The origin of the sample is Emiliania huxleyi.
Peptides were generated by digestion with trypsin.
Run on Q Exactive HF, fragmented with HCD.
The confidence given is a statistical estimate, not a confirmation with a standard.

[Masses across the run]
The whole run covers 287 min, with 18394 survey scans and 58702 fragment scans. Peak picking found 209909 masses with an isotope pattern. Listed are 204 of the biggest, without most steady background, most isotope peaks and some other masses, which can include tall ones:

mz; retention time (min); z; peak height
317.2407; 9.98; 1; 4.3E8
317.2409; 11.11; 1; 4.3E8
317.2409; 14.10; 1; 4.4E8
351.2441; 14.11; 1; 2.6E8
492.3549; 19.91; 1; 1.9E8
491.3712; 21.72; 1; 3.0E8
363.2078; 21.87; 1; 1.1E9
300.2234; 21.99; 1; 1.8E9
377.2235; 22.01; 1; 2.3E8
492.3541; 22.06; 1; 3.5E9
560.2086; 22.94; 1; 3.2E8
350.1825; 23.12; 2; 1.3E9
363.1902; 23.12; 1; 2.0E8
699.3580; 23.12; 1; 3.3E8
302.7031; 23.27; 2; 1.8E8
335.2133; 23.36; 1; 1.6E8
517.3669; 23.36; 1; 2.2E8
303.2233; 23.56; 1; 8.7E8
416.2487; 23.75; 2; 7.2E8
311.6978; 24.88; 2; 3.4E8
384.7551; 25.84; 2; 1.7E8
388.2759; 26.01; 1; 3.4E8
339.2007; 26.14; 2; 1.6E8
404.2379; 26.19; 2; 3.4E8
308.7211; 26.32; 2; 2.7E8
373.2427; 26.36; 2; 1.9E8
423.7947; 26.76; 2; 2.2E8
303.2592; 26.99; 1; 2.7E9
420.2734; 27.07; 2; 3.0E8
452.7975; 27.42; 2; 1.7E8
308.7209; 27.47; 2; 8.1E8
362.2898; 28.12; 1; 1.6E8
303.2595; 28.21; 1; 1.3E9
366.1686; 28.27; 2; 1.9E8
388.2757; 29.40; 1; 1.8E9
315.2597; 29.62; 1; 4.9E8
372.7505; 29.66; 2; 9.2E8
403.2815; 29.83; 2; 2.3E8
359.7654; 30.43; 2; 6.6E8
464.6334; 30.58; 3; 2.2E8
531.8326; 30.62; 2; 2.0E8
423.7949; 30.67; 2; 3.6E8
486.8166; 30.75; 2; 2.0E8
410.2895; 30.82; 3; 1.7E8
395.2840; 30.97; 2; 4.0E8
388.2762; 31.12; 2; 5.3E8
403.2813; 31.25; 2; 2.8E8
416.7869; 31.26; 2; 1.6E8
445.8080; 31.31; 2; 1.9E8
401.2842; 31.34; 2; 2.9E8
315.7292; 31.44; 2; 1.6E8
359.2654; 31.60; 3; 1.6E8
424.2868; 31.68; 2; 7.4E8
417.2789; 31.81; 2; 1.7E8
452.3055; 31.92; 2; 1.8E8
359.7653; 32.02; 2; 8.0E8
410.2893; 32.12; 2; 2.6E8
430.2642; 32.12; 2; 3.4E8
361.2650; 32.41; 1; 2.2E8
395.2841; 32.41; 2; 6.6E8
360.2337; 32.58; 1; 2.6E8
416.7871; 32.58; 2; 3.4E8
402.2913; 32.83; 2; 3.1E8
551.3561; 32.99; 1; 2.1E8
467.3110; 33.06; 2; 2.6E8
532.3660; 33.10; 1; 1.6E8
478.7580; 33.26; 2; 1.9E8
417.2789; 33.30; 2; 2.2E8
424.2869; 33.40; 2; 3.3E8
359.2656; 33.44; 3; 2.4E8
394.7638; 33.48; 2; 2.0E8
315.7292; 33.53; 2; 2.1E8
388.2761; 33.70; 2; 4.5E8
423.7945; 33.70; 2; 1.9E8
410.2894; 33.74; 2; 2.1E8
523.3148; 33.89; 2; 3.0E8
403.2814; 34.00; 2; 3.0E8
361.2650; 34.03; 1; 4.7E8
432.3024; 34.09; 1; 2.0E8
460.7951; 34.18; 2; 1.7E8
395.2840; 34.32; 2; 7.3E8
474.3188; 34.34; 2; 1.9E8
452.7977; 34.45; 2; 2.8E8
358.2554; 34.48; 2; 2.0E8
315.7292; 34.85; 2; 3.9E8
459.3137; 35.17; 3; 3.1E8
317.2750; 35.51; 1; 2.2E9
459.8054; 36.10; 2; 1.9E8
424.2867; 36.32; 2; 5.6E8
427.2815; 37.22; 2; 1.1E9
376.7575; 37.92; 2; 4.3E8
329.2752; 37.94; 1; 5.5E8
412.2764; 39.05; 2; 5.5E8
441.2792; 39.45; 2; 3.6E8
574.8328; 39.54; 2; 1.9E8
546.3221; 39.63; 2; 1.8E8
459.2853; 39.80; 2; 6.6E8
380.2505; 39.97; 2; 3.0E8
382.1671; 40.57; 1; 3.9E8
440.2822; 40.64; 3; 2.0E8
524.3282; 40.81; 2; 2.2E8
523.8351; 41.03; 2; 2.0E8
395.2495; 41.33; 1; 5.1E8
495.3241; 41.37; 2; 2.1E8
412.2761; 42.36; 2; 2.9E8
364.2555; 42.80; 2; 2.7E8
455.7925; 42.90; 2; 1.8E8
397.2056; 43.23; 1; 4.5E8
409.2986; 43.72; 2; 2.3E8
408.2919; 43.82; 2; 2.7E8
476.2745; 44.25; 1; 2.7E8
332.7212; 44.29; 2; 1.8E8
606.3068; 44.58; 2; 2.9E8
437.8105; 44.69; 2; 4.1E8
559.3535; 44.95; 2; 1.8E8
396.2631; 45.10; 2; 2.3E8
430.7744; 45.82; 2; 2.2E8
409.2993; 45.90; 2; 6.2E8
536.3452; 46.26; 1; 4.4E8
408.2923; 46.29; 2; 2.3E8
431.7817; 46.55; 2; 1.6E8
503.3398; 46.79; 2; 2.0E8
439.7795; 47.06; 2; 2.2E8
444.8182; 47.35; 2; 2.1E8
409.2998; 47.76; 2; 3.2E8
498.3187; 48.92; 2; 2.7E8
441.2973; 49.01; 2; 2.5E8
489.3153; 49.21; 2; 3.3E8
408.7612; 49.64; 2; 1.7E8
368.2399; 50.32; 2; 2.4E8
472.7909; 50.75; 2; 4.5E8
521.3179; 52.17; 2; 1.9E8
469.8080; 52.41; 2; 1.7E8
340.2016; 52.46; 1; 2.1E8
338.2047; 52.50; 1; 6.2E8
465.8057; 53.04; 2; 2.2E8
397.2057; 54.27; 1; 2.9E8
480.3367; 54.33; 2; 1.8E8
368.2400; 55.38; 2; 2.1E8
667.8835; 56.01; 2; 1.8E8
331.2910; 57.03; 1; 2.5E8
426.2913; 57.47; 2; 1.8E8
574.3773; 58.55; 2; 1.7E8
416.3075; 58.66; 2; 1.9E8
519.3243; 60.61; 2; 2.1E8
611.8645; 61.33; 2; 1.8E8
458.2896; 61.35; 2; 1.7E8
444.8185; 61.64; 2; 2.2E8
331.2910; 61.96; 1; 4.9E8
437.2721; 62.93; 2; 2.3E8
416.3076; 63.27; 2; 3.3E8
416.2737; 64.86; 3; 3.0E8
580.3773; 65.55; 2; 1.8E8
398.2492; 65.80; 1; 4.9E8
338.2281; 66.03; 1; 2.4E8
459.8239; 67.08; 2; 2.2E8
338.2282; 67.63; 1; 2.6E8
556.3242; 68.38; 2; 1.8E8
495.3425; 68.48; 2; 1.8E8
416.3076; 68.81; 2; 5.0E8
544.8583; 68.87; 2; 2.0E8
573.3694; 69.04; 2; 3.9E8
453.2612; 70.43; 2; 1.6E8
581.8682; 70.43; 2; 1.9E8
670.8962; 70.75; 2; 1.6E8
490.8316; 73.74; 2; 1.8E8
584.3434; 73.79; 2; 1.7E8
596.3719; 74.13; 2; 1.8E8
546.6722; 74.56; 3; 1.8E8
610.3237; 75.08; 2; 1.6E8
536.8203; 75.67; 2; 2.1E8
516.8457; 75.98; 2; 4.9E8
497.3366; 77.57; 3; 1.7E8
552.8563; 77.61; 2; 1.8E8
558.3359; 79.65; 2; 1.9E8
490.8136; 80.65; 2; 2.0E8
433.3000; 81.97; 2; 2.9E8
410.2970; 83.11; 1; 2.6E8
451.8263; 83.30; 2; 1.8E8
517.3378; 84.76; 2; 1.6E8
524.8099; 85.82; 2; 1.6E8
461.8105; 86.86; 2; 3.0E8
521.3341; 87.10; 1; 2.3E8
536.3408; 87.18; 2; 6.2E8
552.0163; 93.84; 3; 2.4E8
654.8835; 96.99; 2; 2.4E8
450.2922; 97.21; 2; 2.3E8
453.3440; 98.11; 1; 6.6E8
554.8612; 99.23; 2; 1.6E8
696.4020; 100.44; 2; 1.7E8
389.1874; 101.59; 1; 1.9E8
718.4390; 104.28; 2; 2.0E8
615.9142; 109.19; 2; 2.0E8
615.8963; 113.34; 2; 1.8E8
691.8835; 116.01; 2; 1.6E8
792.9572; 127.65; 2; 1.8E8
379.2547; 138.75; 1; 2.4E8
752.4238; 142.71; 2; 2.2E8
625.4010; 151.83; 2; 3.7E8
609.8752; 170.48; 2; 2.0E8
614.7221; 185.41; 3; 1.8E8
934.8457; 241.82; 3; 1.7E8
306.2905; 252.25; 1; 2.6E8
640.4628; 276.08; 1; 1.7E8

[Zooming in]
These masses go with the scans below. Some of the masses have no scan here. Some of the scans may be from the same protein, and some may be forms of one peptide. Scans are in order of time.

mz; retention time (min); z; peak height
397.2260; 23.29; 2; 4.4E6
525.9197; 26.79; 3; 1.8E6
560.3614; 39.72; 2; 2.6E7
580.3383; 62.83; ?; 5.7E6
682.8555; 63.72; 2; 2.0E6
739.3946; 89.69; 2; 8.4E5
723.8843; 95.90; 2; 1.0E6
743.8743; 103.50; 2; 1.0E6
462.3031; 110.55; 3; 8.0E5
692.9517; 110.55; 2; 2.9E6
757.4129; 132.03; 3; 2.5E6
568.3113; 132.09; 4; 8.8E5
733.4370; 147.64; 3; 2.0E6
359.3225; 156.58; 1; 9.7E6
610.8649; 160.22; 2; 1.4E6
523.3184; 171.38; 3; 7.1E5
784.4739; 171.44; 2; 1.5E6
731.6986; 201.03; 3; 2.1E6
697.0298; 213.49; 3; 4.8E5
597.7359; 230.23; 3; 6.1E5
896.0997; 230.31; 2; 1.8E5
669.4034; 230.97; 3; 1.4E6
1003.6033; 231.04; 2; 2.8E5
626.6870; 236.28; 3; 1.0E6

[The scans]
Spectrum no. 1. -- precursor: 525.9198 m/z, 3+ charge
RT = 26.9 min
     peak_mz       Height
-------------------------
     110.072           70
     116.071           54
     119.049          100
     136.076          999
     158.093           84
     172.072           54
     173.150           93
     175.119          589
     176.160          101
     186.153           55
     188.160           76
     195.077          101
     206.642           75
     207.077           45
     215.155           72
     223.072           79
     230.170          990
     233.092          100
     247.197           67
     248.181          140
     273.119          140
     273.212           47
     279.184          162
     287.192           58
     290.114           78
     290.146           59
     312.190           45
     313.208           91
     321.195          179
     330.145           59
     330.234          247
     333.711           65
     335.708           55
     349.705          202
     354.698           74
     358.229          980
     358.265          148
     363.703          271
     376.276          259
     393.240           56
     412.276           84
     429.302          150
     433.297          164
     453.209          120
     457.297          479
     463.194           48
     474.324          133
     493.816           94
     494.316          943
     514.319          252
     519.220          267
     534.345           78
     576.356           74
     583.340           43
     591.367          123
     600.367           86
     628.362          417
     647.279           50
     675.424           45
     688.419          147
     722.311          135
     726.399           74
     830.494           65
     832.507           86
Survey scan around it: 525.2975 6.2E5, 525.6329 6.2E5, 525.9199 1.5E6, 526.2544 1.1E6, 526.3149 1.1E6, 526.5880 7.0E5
Best match: unknown

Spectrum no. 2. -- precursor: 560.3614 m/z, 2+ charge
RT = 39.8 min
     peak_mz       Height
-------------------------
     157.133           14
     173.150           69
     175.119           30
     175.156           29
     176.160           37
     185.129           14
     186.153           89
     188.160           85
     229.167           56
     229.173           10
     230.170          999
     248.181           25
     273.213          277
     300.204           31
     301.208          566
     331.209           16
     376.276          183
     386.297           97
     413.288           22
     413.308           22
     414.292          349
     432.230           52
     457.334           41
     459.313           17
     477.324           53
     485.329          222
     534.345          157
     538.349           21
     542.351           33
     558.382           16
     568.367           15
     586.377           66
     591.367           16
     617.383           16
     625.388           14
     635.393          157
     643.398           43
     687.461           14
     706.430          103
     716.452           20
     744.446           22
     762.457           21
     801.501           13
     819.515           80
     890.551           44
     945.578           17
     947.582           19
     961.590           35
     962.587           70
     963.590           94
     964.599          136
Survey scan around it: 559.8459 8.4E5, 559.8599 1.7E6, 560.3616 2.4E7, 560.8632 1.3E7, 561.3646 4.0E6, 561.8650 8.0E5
Best match: [TMT6plex]-AIATGTK[TMT6plex]
Confidence: 0.70
Lower-ranked matches: none of these (0.30)
Fragment assignments:
376.276  y1
477.324  y2
534.345  y3
635.393  y4
706.430  y5
819.515  y6
301.208  b1
414.292  b2
485.329  b3
586.377  b4
643.398  b5
744.446  b6
459.313  y2-H2O
617.383  y4-H2O
801.501  y6-H2O
568.367  b4-H2O
625.388  b5-H2O
273.213  a1
386.297  a2
457.334  a3
558.382  a4
716.452  a6
157.133  internal IA-CO
185.129  internal IA
230.170  intact tag

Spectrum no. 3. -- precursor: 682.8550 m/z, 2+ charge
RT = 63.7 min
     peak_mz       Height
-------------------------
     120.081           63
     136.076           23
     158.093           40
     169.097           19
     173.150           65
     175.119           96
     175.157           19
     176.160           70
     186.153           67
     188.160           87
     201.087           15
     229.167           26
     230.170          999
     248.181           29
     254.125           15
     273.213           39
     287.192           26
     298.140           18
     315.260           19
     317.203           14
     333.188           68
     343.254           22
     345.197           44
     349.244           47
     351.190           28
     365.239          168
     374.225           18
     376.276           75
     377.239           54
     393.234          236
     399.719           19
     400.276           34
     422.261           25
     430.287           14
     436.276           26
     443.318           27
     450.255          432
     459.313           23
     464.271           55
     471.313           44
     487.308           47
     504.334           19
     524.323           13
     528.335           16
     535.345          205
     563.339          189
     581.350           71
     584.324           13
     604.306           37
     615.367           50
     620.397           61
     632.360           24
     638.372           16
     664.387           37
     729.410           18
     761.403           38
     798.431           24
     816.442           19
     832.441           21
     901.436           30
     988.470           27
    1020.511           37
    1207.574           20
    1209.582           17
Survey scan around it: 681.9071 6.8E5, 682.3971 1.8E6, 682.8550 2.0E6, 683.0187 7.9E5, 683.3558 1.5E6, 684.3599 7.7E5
Best match: [TMT6plex]-FSPAEAAEGTR
Confidence: 0.90
Source protein: Arginine biosynthesis bifunctional protein ArgJ, mitochondrial (EMIHUDRAFT_231986, R1D7L7)
Fragment assignments:
175.119  y1
333.188  y3
604.306  y6
901.436  y9
988.470  y10
377.239  b1
464.271  b2
632.360  b4
761.403  b5
832.441  b6
158.093  y1-NH3
349.244  a1
436.276  a2
120.081  immonium F
230.170  intact tag

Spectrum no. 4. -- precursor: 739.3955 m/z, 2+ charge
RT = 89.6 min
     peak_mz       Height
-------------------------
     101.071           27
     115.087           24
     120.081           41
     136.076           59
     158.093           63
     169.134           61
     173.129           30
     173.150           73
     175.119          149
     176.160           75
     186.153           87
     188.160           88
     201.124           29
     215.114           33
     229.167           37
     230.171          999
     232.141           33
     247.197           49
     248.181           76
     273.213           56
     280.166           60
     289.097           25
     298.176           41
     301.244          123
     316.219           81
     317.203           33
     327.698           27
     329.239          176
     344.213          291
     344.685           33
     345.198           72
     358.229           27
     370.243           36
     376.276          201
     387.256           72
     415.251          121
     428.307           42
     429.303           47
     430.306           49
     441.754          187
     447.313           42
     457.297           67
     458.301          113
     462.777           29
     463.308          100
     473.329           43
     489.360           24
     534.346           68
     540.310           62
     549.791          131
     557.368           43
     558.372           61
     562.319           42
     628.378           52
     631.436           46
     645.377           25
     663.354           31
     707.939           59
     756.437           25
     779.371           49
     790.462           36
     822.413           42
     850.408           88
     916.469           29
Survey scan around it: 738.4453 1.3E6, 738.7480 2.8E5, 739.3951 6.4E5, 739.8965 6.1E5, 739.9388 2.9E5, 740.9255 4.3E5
Best match: [TMT6plex]-NAFC[Carbamidomethyl]GAPVTVGR
Confidence: 0.99
Source protein: Arginine biosynthesis bifunctional protein ArgJ, mitochondrial (EMIHUDRAFT_231986, R1D7L7)
Fragment assignments:
175.119  y1
232.141  y2
628.378  y6
756.437  y8
916.469  y9
344.213  b1
415.251  b2
562.319  b3
779.371  b5
850.408  b6
158.093  y1-NH3
215.114  y2-NH3
316.219  a1
387.256  a2
822.413  a6
280.166  internal PVT-H2O
289.097  internal C[Carbamidomethyl]GA
298.176  internal PVT
120.081  immonium F
230.171  intact tag

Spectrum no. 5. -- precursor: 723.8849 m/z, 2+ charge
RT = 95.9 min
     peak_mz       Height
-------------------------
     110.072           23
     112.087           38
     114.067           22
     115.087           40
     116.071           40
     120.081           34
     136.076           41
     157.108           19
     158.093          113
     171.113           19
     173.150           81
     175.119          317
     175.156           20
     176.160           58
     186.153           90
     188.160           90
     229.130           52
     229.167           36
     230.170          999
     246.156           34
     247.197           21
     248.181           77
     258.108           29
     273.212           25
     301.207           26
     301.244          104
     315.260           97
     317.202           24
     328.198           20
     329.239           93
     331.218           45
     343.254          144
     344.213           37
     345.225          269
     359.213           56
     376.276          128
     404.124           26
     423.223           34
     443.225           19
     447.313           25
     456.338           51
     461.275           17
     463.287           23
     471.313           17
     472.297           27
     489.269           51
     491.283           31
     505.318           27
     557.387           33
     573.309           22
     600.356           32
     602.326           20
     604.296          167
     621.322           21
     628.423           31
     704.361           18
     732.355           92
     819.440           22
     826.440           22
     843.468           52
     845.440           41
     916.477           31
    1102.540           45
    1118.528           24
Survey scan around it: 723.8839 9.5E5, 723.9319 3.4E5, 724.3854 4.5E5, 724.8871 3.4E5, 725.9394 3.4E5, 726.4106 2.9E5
Best match: [TMT6plex]-VC[Carbamidomethyl]DQLAADVAR
Confidence: 0.99
Source protein: Arginine biosynthesis bifunctional protein ArgJ, mitochondrial (EMIHUDRAFT_231986, R1D7L7)
Fragment assignments:
175.119  y1
246.156  y2
345.225  y3
602.326  y6
843.468  y8
1118.528  y10
329.239  b1
489.269  b2
604.296  b3
732.355  b4
845.440  b5
916.477  b6
1102.540  b8
157.108  y1-H2O
158.093  y1-NH3
229.130  y2-NH3
328.198  y3-NH3
443.225  y4-NH3
826.440  y8-NH3
301.244  a1
461.275  a2
704.361  a4
258.108  internal AAD
404.124  internal C[Carbamidomethyl]DQ
112.087  immonium R-NH3
230.170  intact tag

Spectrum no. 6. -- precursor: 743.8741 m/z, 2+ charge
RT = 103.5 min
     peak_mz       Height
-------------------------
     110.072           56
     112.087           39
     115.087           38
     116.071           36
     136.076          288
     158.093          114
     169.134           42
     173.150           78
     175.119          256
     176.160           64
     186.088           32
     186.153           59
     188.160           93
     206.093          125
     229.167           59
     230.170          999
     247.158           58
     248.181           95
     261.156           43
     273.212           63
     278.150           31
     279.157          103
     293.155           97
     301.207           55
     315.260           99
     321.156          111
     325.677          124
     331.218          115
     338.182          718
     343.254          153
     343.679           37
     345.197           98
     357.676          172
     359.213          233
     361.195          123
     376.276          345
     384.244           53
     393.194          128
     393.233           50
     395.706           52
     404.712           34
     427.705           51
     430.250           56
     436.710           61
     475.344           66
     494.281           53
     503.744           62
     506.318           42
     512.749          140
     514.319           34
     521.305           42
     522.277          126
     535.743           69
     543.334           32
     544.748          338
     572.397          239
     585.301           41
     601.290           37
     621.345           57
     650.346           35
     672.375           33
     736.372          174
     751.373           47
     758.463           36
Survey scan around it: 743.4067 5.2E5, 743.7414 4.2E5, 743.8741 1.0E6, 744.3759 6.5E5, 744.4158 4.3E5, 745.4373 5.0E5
Best match: [TMT6plex]-EYVDINADYR
Confidence: 0.80
Lower-ranked matches: none of these (0.20)
Source protein: Arginine biosynthesis bifunctional protein ArgJ, mitochondrial (EMIHUDRAFT_231986, R1D7L7), if the peptide is right
Fragment assignments:
175.119  y1
338.182  y2
751.373  y6
359.213  b1
522.277  b2
621.345  b3
736.372  b4
158.093  y1-NH3
321.156  y2-NH3
331.218  a1
494.281  a2
112.087  immonium R-NH3
136.076  immonium Y
230.170  intact tag

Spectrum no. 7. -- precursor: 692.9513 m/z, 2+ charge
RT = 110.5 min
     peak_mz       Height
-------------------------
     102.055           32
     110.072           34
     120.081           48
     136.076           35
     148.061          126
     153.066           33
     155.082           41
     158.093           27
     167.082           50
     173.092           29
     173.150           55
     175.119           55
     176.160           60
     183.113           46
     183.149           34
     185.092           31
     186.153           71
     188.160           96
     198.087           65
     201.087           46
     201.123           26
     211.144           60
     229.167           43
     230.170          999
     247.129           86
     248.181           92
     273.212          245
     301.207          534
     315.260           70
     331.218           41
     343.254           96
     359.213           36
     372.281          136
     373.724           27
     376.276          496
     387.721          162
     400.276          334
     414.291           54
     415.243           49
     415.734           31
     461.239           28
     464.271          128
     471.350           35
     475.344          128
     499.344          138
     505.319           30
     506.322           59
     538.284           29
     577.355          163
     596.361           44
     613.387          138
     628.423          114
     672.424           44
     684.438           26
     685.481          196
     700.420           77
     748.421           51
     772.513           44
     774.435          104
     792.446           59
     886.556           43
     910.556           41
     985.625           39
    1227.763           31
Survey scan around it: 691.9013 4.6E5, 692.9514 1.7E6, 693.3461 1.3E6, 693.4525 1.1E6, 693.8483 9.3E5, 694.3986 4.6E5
Best match: [TMT6plex]-AVVNSPLVK[TMT6plex]
Confidence: 0.99
Source protein: Arginine biosynthesis bifunctional protein ArgJ, mitochondrial (EMIHUDRAFT_231986, R1D7L7)
Fragment assignments:
376.276  y1
475.344  y2
685.481  y4
772.513  y5
886.556  y6
985.625  y7
301.207  b1
400.276  b2
499.344  b3
613.387  b4
700.420  b5
910.556  b7
596.361  b4-NH3
273.212  a1
372.281  a2
471.350  a3
672.424  a5
684.438  prec-NH3^2
167.082  internal SP-H2O
183.149  internal PL-CO
185.092  internal SP
211.144  internal PL
230.170  intact tag

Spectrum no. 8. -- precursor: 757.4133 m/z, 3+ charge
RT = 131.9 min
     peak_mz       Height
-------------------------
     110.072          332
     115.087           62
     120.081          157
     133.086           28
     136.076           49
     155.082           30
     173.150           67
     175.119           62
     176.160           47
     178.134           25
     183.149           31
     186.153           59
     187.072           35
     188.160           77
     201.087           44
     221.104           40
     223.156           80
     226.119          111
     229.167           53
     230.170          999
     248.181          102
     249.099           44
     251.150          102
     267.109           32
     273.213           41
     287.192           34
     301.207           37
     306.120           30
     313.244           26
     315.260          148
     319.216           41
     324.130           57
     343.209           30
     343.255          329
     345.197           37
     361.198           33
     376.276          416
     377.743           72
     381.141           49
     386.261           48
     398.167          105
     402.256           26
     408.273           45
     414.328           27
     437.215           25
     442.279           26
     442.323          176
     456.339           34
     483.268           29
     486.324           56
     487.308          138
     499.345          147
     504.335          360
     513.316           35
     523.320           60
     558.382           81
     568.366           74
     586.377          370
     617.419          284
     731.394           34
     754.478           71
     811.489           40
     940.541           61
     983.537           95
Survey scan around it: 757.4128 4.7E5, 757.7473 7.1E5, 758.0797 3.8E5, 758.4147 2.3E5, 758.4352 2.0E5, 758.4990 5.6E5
Best match: [TMT6plex]-LVGSPQGDAEFGEHLQK[TMT6plex]
Confidence: 0.99
Source protein: Tic22-like family protein (EMIHUDRAFT_196543, R1C7W5)
Fragment assignments:
376.276  y1
504.335  y2
617.419  y3
754.478  y4
377.743  y4^2
940.541  y6
343.255  b1
442.323  b2
499.345  b3
586.377  b4
811.489  b6
983.537  b8
486.324  y2-H2O
487.308  y2-NH3
568.366  b4-H2O
315.260  a1
414.328  a2
558.382  a4
187.072  internal DA
201.087  internal AE
223.156  internal HL-CO
226.119  internal PQ
249.099  internal EH-H2O
251.150  internal HL
267.109  internal EH
306.120  internal GEH-H2O
324.130  internal GEH
398.167  internal PQGD
437.215  internal GEHL
110.072  immonium H
120.081  immonium F
230.170  intact tag

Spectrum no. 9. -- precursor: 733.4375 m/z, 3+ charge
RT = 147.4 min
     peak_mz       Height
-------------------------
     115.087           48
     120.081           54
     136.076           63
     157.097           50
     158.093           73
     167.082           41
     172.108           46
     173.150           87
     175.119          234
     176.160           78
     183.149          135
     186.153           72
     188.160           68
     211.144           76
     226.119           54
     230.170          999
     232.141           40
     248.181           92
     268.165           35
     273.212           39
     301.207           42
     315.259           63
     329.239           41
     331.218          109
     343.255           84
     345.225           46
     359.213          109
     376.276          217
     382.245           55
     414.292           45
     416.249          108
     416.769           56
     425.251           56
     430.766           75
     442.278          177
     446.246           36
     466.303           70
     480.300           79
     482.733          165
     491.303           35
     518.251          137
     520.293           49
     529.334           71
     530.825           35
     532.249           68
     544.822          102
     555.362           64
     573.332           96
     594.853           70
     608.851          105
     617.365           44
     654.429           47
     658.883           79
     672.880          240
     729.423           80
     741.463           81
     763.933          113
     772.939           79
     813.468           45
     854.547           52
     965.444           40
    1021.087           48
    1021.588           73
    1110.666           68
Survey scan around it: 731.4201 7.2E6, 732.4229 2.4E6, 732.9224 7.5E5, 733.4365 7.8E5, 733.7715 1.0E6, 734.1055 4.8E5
Best match: [TMT6plex]-ESGK[TMT6plex]VEGAQLSVLPLGR
Confidence: 0.99
Source protein: Tic22-like family protein (EMIHUDRAFT_196543, R1C7W5)
Fragment assignments:
175.119  y1
232.141  y2
345.225  y3
442.278  y4
555.362  y5
654.429  y6
741.463  y7
854.547  y8
1110.666  y11
359.213  b1
446.246  b2
430.766  b4^2
480.300  b5^2
544.822  b6^2
573.332  b7^2
608.851  b8^2
672.880  b9^2
729.423  b10^2
772.939  b11^2
158.093  y1-NH3
425.251  y4-NH3
763.933  b11-H2O^2
813.468  b12-H2O^2
331.218  a1
268.165  internal PLG
230.170  intact tag

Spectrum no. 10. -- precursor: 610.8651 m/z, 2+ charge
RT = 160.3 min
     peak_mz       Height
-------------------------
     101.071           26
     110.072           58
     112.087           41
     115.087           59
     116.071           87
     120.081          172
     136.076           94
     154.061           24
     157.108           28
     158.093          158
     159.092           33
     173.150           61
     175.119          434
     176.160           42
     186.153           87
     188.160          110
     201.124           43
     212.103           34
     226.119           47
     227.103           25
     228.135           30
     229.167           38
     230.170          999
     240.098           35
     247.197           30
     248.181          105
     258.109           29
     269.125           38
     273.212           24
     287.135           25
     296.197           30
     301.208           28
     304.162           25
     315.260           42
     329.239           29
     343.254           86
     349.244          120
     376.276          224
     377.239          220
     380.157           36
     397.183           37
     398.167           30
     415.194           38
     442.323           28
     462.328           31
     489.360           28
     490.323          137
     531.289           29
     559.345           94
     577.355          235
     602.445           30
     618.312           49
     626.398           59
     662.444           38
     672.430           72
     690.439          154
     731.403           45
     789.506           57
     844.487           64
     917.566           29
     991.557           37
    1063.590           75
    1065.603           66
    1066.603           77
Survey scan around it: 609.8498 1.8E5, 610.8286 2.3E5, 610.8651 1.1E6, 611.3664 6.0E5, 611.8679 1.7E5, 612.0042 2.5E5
Best match: [TMT6plex]-FLSLVQER
Confidence: 0.99
Source protein: Uncharacterized protein (EMIHUDRAFT_416064, R1C5M5)
Fragment assignments:
175.119  y1
304.162  y2
531.289  y4
731.403  y6
844.487  y7
377.239  b1
490.323  b2
577.355  b3
690.439  b4
789.506  b5
917.566  b6
157.108  y1-H2O
158.093  y1-NH3
287.135  y2-NH3
415.194  y3-NH3
559.345  b3-H2O
672.430  b4-H2O
349.244  a1
462.328  a2
662.444  a4
101.071  immonium Q
112.087  immonium R-NH3
120.081  immonium F
230.170  intact tag

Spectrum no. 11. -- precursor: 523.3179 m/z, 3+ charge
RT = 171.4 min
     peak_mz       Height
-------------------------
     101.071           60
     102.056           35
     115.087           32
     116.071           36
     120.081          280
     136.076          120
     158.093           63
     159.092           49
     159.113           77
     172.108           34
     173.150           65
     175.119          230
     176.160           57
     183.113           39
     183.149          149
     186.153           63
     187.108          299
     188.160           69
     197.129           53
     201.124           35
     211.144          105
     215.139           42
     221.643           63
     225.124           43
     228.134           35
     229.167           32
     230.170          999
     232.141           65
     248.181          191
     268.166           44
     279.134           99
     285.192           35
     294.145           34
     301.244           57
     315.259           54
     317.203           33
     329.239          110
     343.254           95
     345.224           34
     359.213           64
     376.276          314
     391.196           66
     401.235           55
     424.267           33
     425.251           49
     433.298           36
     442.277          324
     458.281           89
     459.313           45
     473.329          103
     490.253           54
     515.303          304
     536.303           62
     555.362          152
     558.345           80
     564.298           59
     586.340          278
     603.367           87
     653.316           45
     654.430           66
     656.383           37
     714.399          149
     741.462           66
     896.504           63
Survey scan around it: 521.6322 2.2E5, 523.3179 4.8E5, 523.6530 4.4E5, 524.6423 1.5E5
Against scan 9, the neutral mass is about 630.36 Da lighter. Shared peaks include that scan's y1, y2, y3, y4, y5, y6 and y7.
Best match: [TMT6plex]-VEGAQLSVLPLGR
Confidence: 0.99
Source protein: Tic22-like family protein (EMIHUDRAFT_196543, R1C7W5)
Fragment assignments:
175.119  y1
232.141  y2
345.224  y3
442.277  y4
221.643  y4^2
555.362  y5
654.430  y6
741.462  y7
329.239  b1
458.281  b2
515.303  b3
586.340  b4
714.399  b5
158.093  y1-NH3
424.267  y4-H2O
425.251  y4-NH3
896.504  b7-H2O
301.244  a1
558.345  a4
268.166  internal PLG
101.071  immonium Q
102.056  immonium E
230.170  intact tag

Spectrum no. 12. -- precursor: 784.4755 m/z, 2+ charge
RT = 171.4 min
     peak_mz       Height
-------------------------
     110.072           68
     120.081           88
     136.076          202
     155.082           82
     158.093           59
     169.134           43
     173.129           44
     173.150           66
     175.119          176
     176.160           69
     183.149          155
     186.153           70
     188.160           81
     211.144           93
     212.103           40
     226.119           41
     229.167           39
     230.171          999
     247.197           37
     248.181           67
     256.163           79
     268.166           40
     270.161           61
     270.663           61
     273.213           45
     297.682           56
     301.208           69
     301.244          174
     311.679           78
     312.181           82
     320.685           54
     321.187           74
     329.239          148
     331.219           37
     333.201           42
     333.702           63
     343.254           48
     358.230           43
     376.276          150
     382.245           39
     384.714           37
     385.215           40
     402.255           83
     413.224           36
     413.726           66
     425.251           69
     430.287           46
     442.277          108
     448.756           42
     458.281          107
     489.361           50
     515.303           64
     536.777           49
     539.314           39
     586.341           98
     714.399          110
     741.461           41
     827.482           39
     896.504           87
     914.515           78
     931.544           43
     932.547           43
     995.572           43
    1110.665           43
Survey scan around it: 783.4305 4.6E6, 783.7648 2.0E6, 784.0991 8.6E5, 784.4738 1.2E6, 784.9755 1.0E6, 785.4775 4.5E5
Same neutral mass as scan 11, in a different charge state and at about the same time. Shared peaks include that scan's b1, b2, b3, b4, b5, y1, y4 and y7.
Best match: [TMT6plex]-VEGAQLSVLPLGR
Confidence: 0.99
Source protein: Tic22-like family protein (EMIHUDRAFT_196543, R1C7W5)
Fragment assignments:
175.119  y1
442.277  y4
741.461  y7
1110.665  y11
329.239  b1
458.281  b2
515.303  b3
586.341  b4
714.399  b5
827.482  b6
914.515  b7
158.093  y1-NH3
425.251  y4-NH3
896.504  b7-H2O
995.572  b8-H2O
301.244  a1
430.287  a2
268.166  internal PLG
230.171  intact tag

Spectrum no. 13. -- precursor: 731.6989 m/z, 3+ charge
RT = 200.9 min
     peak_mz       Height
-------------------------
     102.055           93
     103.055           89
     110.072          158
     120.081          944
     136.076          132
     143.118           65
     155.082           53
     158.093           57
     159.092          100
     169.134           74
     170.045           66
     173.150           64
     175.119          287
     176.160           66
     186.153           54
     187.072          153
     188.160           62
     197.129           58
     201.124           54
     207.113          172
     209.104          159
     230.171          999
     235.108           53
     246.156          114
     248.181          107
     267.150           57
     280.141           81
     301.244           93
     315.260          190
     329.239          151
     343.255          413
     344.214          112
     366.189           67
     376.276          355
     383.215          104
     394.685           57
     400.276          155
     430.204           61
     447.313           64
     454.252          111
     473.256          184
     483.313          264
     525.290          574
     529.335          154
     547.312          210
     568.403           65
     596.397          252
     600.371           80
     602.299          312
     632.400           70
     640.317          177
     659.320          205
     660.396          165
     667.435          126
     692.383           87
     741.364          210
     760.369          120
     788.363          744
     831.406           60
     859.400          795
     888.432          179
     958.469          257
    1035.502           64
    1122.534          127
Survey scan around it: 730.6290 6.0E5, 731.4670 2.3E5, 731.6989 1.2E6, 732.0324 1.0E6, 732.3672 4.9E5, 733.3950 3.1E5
Best match: [TMT6plex]-NEEGEAVLSFFTDAAHAR
Confidence: 0.99
Source protein: Tic22-like family protein (EMIHUDRAFT_196543, R1C7W5)
Fragment assignments:
175.119  y1
246.156  y2
383.215  y3
454.252  y4
525.290  y5
640.317  y6
741.364  y7
888.432  y8
1035.502  y9
1122.534  y10
344.214  b1
473.256  b2
602.299  b3
659.320  b4
788.363  b5
859.400  b6
958.469  b7
158.093  y1-NH3
366.189  y3-NH3
760.369  a5
831.406  a6
187.072  internal EG
201.124  internal LS
207.113  internal SF-CO
209.104  internal AH
235.108  internal SF
280.141  internal AAH
102.055  immonium E
110.072  immonium H
120.081  immonium F
230.171  intact tag

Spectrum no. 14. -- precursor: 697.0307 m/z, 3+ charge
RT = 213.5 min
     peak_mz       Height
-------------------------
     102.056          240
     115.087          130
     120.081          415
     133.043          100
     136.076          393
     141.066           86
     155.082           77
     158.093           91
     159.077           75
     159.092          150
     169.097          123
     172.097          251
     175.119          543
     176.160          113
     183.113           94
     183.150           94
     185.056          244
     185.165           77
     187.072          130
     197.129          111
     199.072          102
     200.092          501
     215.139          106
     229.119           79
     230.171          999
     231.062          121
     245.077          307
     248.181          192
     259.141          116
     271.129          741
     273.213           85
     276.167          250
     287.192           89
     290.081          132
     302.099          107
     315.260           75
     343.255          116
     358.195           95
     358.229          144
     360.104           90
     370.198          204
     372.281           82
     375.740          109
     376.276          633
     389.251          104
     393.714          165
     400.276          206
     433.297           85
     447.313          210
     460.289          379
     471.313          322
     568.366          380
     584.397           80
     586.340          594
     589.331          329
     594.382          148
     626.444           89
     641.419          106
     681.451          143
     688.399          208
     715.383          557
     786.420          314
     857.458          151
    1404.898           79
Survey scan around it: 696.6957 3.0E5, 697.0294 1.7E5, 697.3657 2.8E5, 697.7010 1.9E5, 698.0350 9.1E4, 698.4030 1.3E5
Best match: [TMT6plex]-GLADEAAADDELVEALTR picked at isotope +1
Confidence: 0.99
Source protein: Uncharacterized protein (EMIHUDRAFT_448270, R1BXH3)
Fragment assignments:
175.119  y1
276.167  y2
389.251  y3
460.289  y4
589.331  y5
688.399  y6
287.192  b1
400.276  b2
471.313  b3
586.340  b4
715.383  b5
786.420  b6
857.458  b7
158.093  y1-NH3
259.141  y2-NH3
372.281  a2
302.099  internal ADD
360.104  internal DDE
102.056  immonium E
230.171  intact tag

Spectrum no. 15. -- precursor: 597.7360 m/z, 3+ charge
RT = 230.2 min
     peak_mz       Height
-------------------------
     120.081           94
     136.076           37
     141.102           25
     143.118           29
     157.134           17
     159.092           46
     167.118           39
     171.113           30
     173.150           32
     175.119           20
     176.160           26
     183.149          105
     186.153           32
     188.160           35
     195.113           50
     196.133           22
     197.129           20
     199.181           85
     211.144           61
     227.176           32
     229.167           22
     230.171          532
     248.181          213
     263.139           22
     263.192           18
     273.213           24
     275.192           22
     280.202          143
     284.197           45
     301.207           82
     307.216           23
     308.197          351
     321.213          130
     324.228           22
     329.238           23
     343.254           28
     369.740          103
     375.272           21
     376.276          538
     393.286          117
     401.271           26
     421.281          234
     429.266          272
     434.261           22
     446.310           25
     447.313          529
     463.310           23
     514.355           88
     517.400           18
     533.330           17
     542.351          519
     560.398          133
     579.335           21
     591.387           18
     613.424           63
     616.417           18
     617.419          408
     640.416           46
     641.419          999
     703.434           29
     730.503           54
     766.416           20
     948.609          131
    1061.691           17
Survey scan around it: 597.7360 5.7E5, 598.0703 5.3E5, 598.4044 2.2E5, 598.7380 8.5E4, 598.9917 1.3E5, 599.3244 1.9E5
Best match: [TMT6plex]-AQLVPPIILGLAK[TMT6plex]
Confidence: 0.99
Source protein: Uncharacterized protein (EMIHUDRAFT_416064, R1C5M5)
Fragment assignments:
376.276  y1
447.313  y2
560.398  y3
617.419  y4
730.503  y5
301.207  b1
429.266  b2
542.351  b3
641.419  b4
948.609  b7
1061.691  b8
273.213  a1
401.271  a2
514.355  a3
613.424  a4
143.118  internal LG-CO
167.118  internal PP-CO
171.113  internal LG
183.149  internal PI-CO
195.113  internal PP
197.129  internal VP
199.181  internal II-CO
211.144  internal PI
227.176  internal II
284.197  internal ILG
308.197  internal PPI
324.228  internal PII
421.281  internal PPII
591.387  internal PPIILG
230.171  intact tag

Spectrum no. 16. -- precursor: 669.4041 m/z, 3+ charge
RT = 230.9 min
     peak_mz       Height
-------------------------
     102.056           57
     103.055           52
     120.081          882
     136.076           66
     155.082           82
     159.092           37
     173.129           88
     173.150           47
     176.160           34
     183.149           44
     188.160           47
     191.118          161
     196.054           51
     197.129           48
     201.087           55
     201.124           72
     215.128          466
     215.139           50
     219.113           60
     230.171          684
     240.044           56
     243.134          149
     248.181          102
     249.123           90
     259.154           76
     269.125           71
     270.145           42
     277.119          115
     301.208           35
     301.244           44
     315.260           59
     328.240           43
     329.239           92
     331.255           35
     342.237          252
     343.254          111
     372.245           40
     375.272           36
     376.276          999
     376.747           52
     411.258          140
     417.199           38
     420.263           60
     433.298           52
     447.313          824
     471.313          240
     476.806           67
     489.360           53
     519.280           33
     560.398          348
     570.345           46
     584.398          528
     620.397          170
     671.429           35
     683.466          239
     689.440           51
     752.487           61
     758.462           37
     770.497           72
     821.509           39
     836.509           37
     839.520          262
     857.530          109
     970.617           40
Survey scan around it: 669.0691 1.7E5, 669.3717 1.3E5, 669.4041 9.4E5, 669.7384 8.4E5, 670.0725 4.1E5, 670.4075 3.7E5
Best match: [TMT6plex]-IQLVSSLEAFELAK[TMT6plex]
Confidence: 0.99
Source protein: Tic22-like family protein (EMIHUDRAFT_196543, R1C7W5)
Fragment assignments:
376.276  y1
447.313  y2
560.398  y3
689.440  y4
836.509  y5
343.254  b1
471.313  b2
584.398  b3
683.466  b4
770.497  b5
857.530  b6
970.617  b7
671.429  y4-H2O
752.487  b5-H2O
839.520  b6-H2O
315.260  a1
173.129  internal SL-CO
191.118  internal AF-CO
201.087  internal EA
201.124  internal SL
215.139  internal LE-CO
219.113  internal AF
243.134  internal LE
249.123  internal FE-CO
277.119  internal FE
417.199  internal SSLE
102.056  immonium E
120.081  immonium F
230.171  intact tag

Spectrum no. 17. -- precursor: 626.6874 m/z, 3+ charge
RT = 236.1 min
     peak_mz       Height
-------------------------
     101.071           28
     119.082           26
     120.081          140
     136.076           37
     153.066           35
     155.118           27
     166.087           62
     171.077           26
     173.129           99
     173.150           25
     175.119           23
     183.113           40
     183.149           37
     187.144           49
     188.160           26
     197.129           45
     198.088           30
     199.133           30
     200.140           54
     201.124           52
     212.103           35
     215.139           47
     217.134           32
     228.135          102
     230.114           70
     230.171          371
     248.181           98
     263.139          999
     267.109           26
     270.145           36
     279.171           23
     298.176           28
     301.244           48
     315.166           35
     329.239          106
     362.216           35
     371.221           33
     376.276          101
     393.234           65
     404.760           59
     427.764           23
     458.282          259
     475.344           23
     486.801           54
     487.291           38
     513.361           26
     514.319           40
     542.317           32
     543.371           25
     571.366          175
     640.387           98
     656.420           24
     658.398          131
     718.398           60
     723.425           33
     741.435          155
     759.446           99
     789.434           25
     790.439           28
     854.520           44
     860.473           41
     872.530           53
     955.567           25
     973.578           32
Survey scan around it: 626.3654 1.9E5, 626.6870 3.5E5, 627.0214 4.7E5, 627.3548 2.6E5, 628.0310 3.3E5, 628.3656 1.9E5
Best match: none found

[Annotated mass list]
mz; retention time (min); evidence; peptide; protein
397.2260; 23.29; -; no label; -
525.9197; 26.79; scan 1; no label; -
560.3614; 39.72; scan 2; [TMT6plex]-AIATGTK[TMT6plex] (uncertain); -
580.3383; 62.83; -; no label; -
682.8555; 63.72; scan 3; [TMT6plex]-FSPAEAAEGTR; Arginine biosynthesis bifunctional protein ArgJ, mitochondrial (R1D7L7)
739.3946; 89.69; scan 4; [TMT6plex]-NAFC[Carbamidomethyl]GAPVTVGR; Arginine biosynthesis bifunctional protein ArgJ, mitochondrial (R1D7L7)
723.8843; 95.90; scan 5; [TMT6plex]-VC[Carbamidomethyl]DQLAADVAR; Arginine biosynthesis bifunctional protein ArgJ, mitochondrial (R1D7L7)
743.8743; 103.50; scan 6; [TMT6plex]-EYVDINADYR (uncertain); Arginine biosynthesis bifunctional protein ArgJ, mitochondrial (R1D7L7), if the peptide is right
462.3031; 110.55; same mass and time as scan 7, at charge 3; [TMT6plex]-AVVNSPLVK[TMT6plex]; Arginine biosynthesis bifunctional protein ArgJ, mitochondrial (R1D7L7)
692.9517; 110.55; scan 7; [TMT6plex]-AVVNSPLVK[TMT6plex]; Arginine biosynthesis bifunctional protein ArgJ, mitochondrial (R1D7L7)
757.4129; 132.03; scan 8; [TMT6plex]-LVGSPQGDAEFGEHLQK[TMT6plex]; Tic22-like family protein (R1C7W5)
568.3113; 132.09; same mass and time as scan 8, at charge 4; [TMT6plex]-LVGSPQGDAEFGEHLQK[TMT6plex]; Tic22-like family protein (R1C7W5)
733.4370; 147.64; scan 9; [TMT6plex]-ESGK[TMT6plex]VEGAQLSVLPLGR; Tic22-like family protein (R1C7W5)
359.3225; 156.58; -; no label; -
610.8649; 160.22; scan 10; [TMT6plex]-FLSLVQER; Uncharacterized protein (R1C5M5)
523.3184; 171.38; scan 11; [TMT6plex]-VEGAQLSVLPLGR; Tic22-like family protein (R1C7W5)
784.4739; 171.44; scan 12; [TMT6plex]-VEGAQLSVLPLGR; Tic22-like family protein (R1C7W5)
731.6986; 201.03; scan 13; [TMT6plex]-NEEGEAVLSFFTDAAHAR; Tic22-like family protein (R1C7W5)
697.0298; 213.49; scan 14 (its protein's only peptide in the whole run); [TMT6plex]-GLADEAAADDELVEALTR picked at isotope +1; Uncharacterized protein (R1BXH3) (rests on one peptide)
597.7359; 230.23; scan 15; [TMT6plex]-AQLVPPIILGLAK[TMT6plex]; Uncharacterized protein (R1C5M5)
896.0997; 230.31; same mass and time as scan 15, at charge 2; [TMT6plex]-AQLVPPIILGLAK[TMT6plex]; Uncharacterized protein (R1C5M5)
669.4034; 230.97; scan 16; [TMT6plex]-IQLVSSLEAFELAK[TMT6plex]; Tic22-like family protein (R1C7W5)
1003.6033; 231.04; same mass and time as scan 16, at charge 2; [TMT6plex]-IQLVSSLEAFELAK[TMT6plex]; Tic22-like family protein (R1C7W5)
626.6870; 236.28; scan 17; no label; -

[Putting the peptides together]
- Scans 3, 4, 5 and 7: 4 peptides of Arginine biosynthesis bifunctional protein ArgJ, mitochondrial (EMIHUDRAFT_231986, R1D7L7). These scans cover residues 60-70, 94-105, 259-269 and 321-329 of its 418 residues. Scan 6 may belong here too.
- Scans 8, 9, 11, 12, 13 and 16: 5 peptides of Tic22-like family protein (EMIHUDRAFT_196543, R1C7W5). These scans cover residues 115-132, 140-156, 178-194 and 271-284 of its 297 residues.
- Scans 10 and 15: 2 peptides of Uncharacterized protein (EMIHUDRAFT_416064, R1C5M5). These scans cover residues 300-307 and 312-324 of its 585 residues.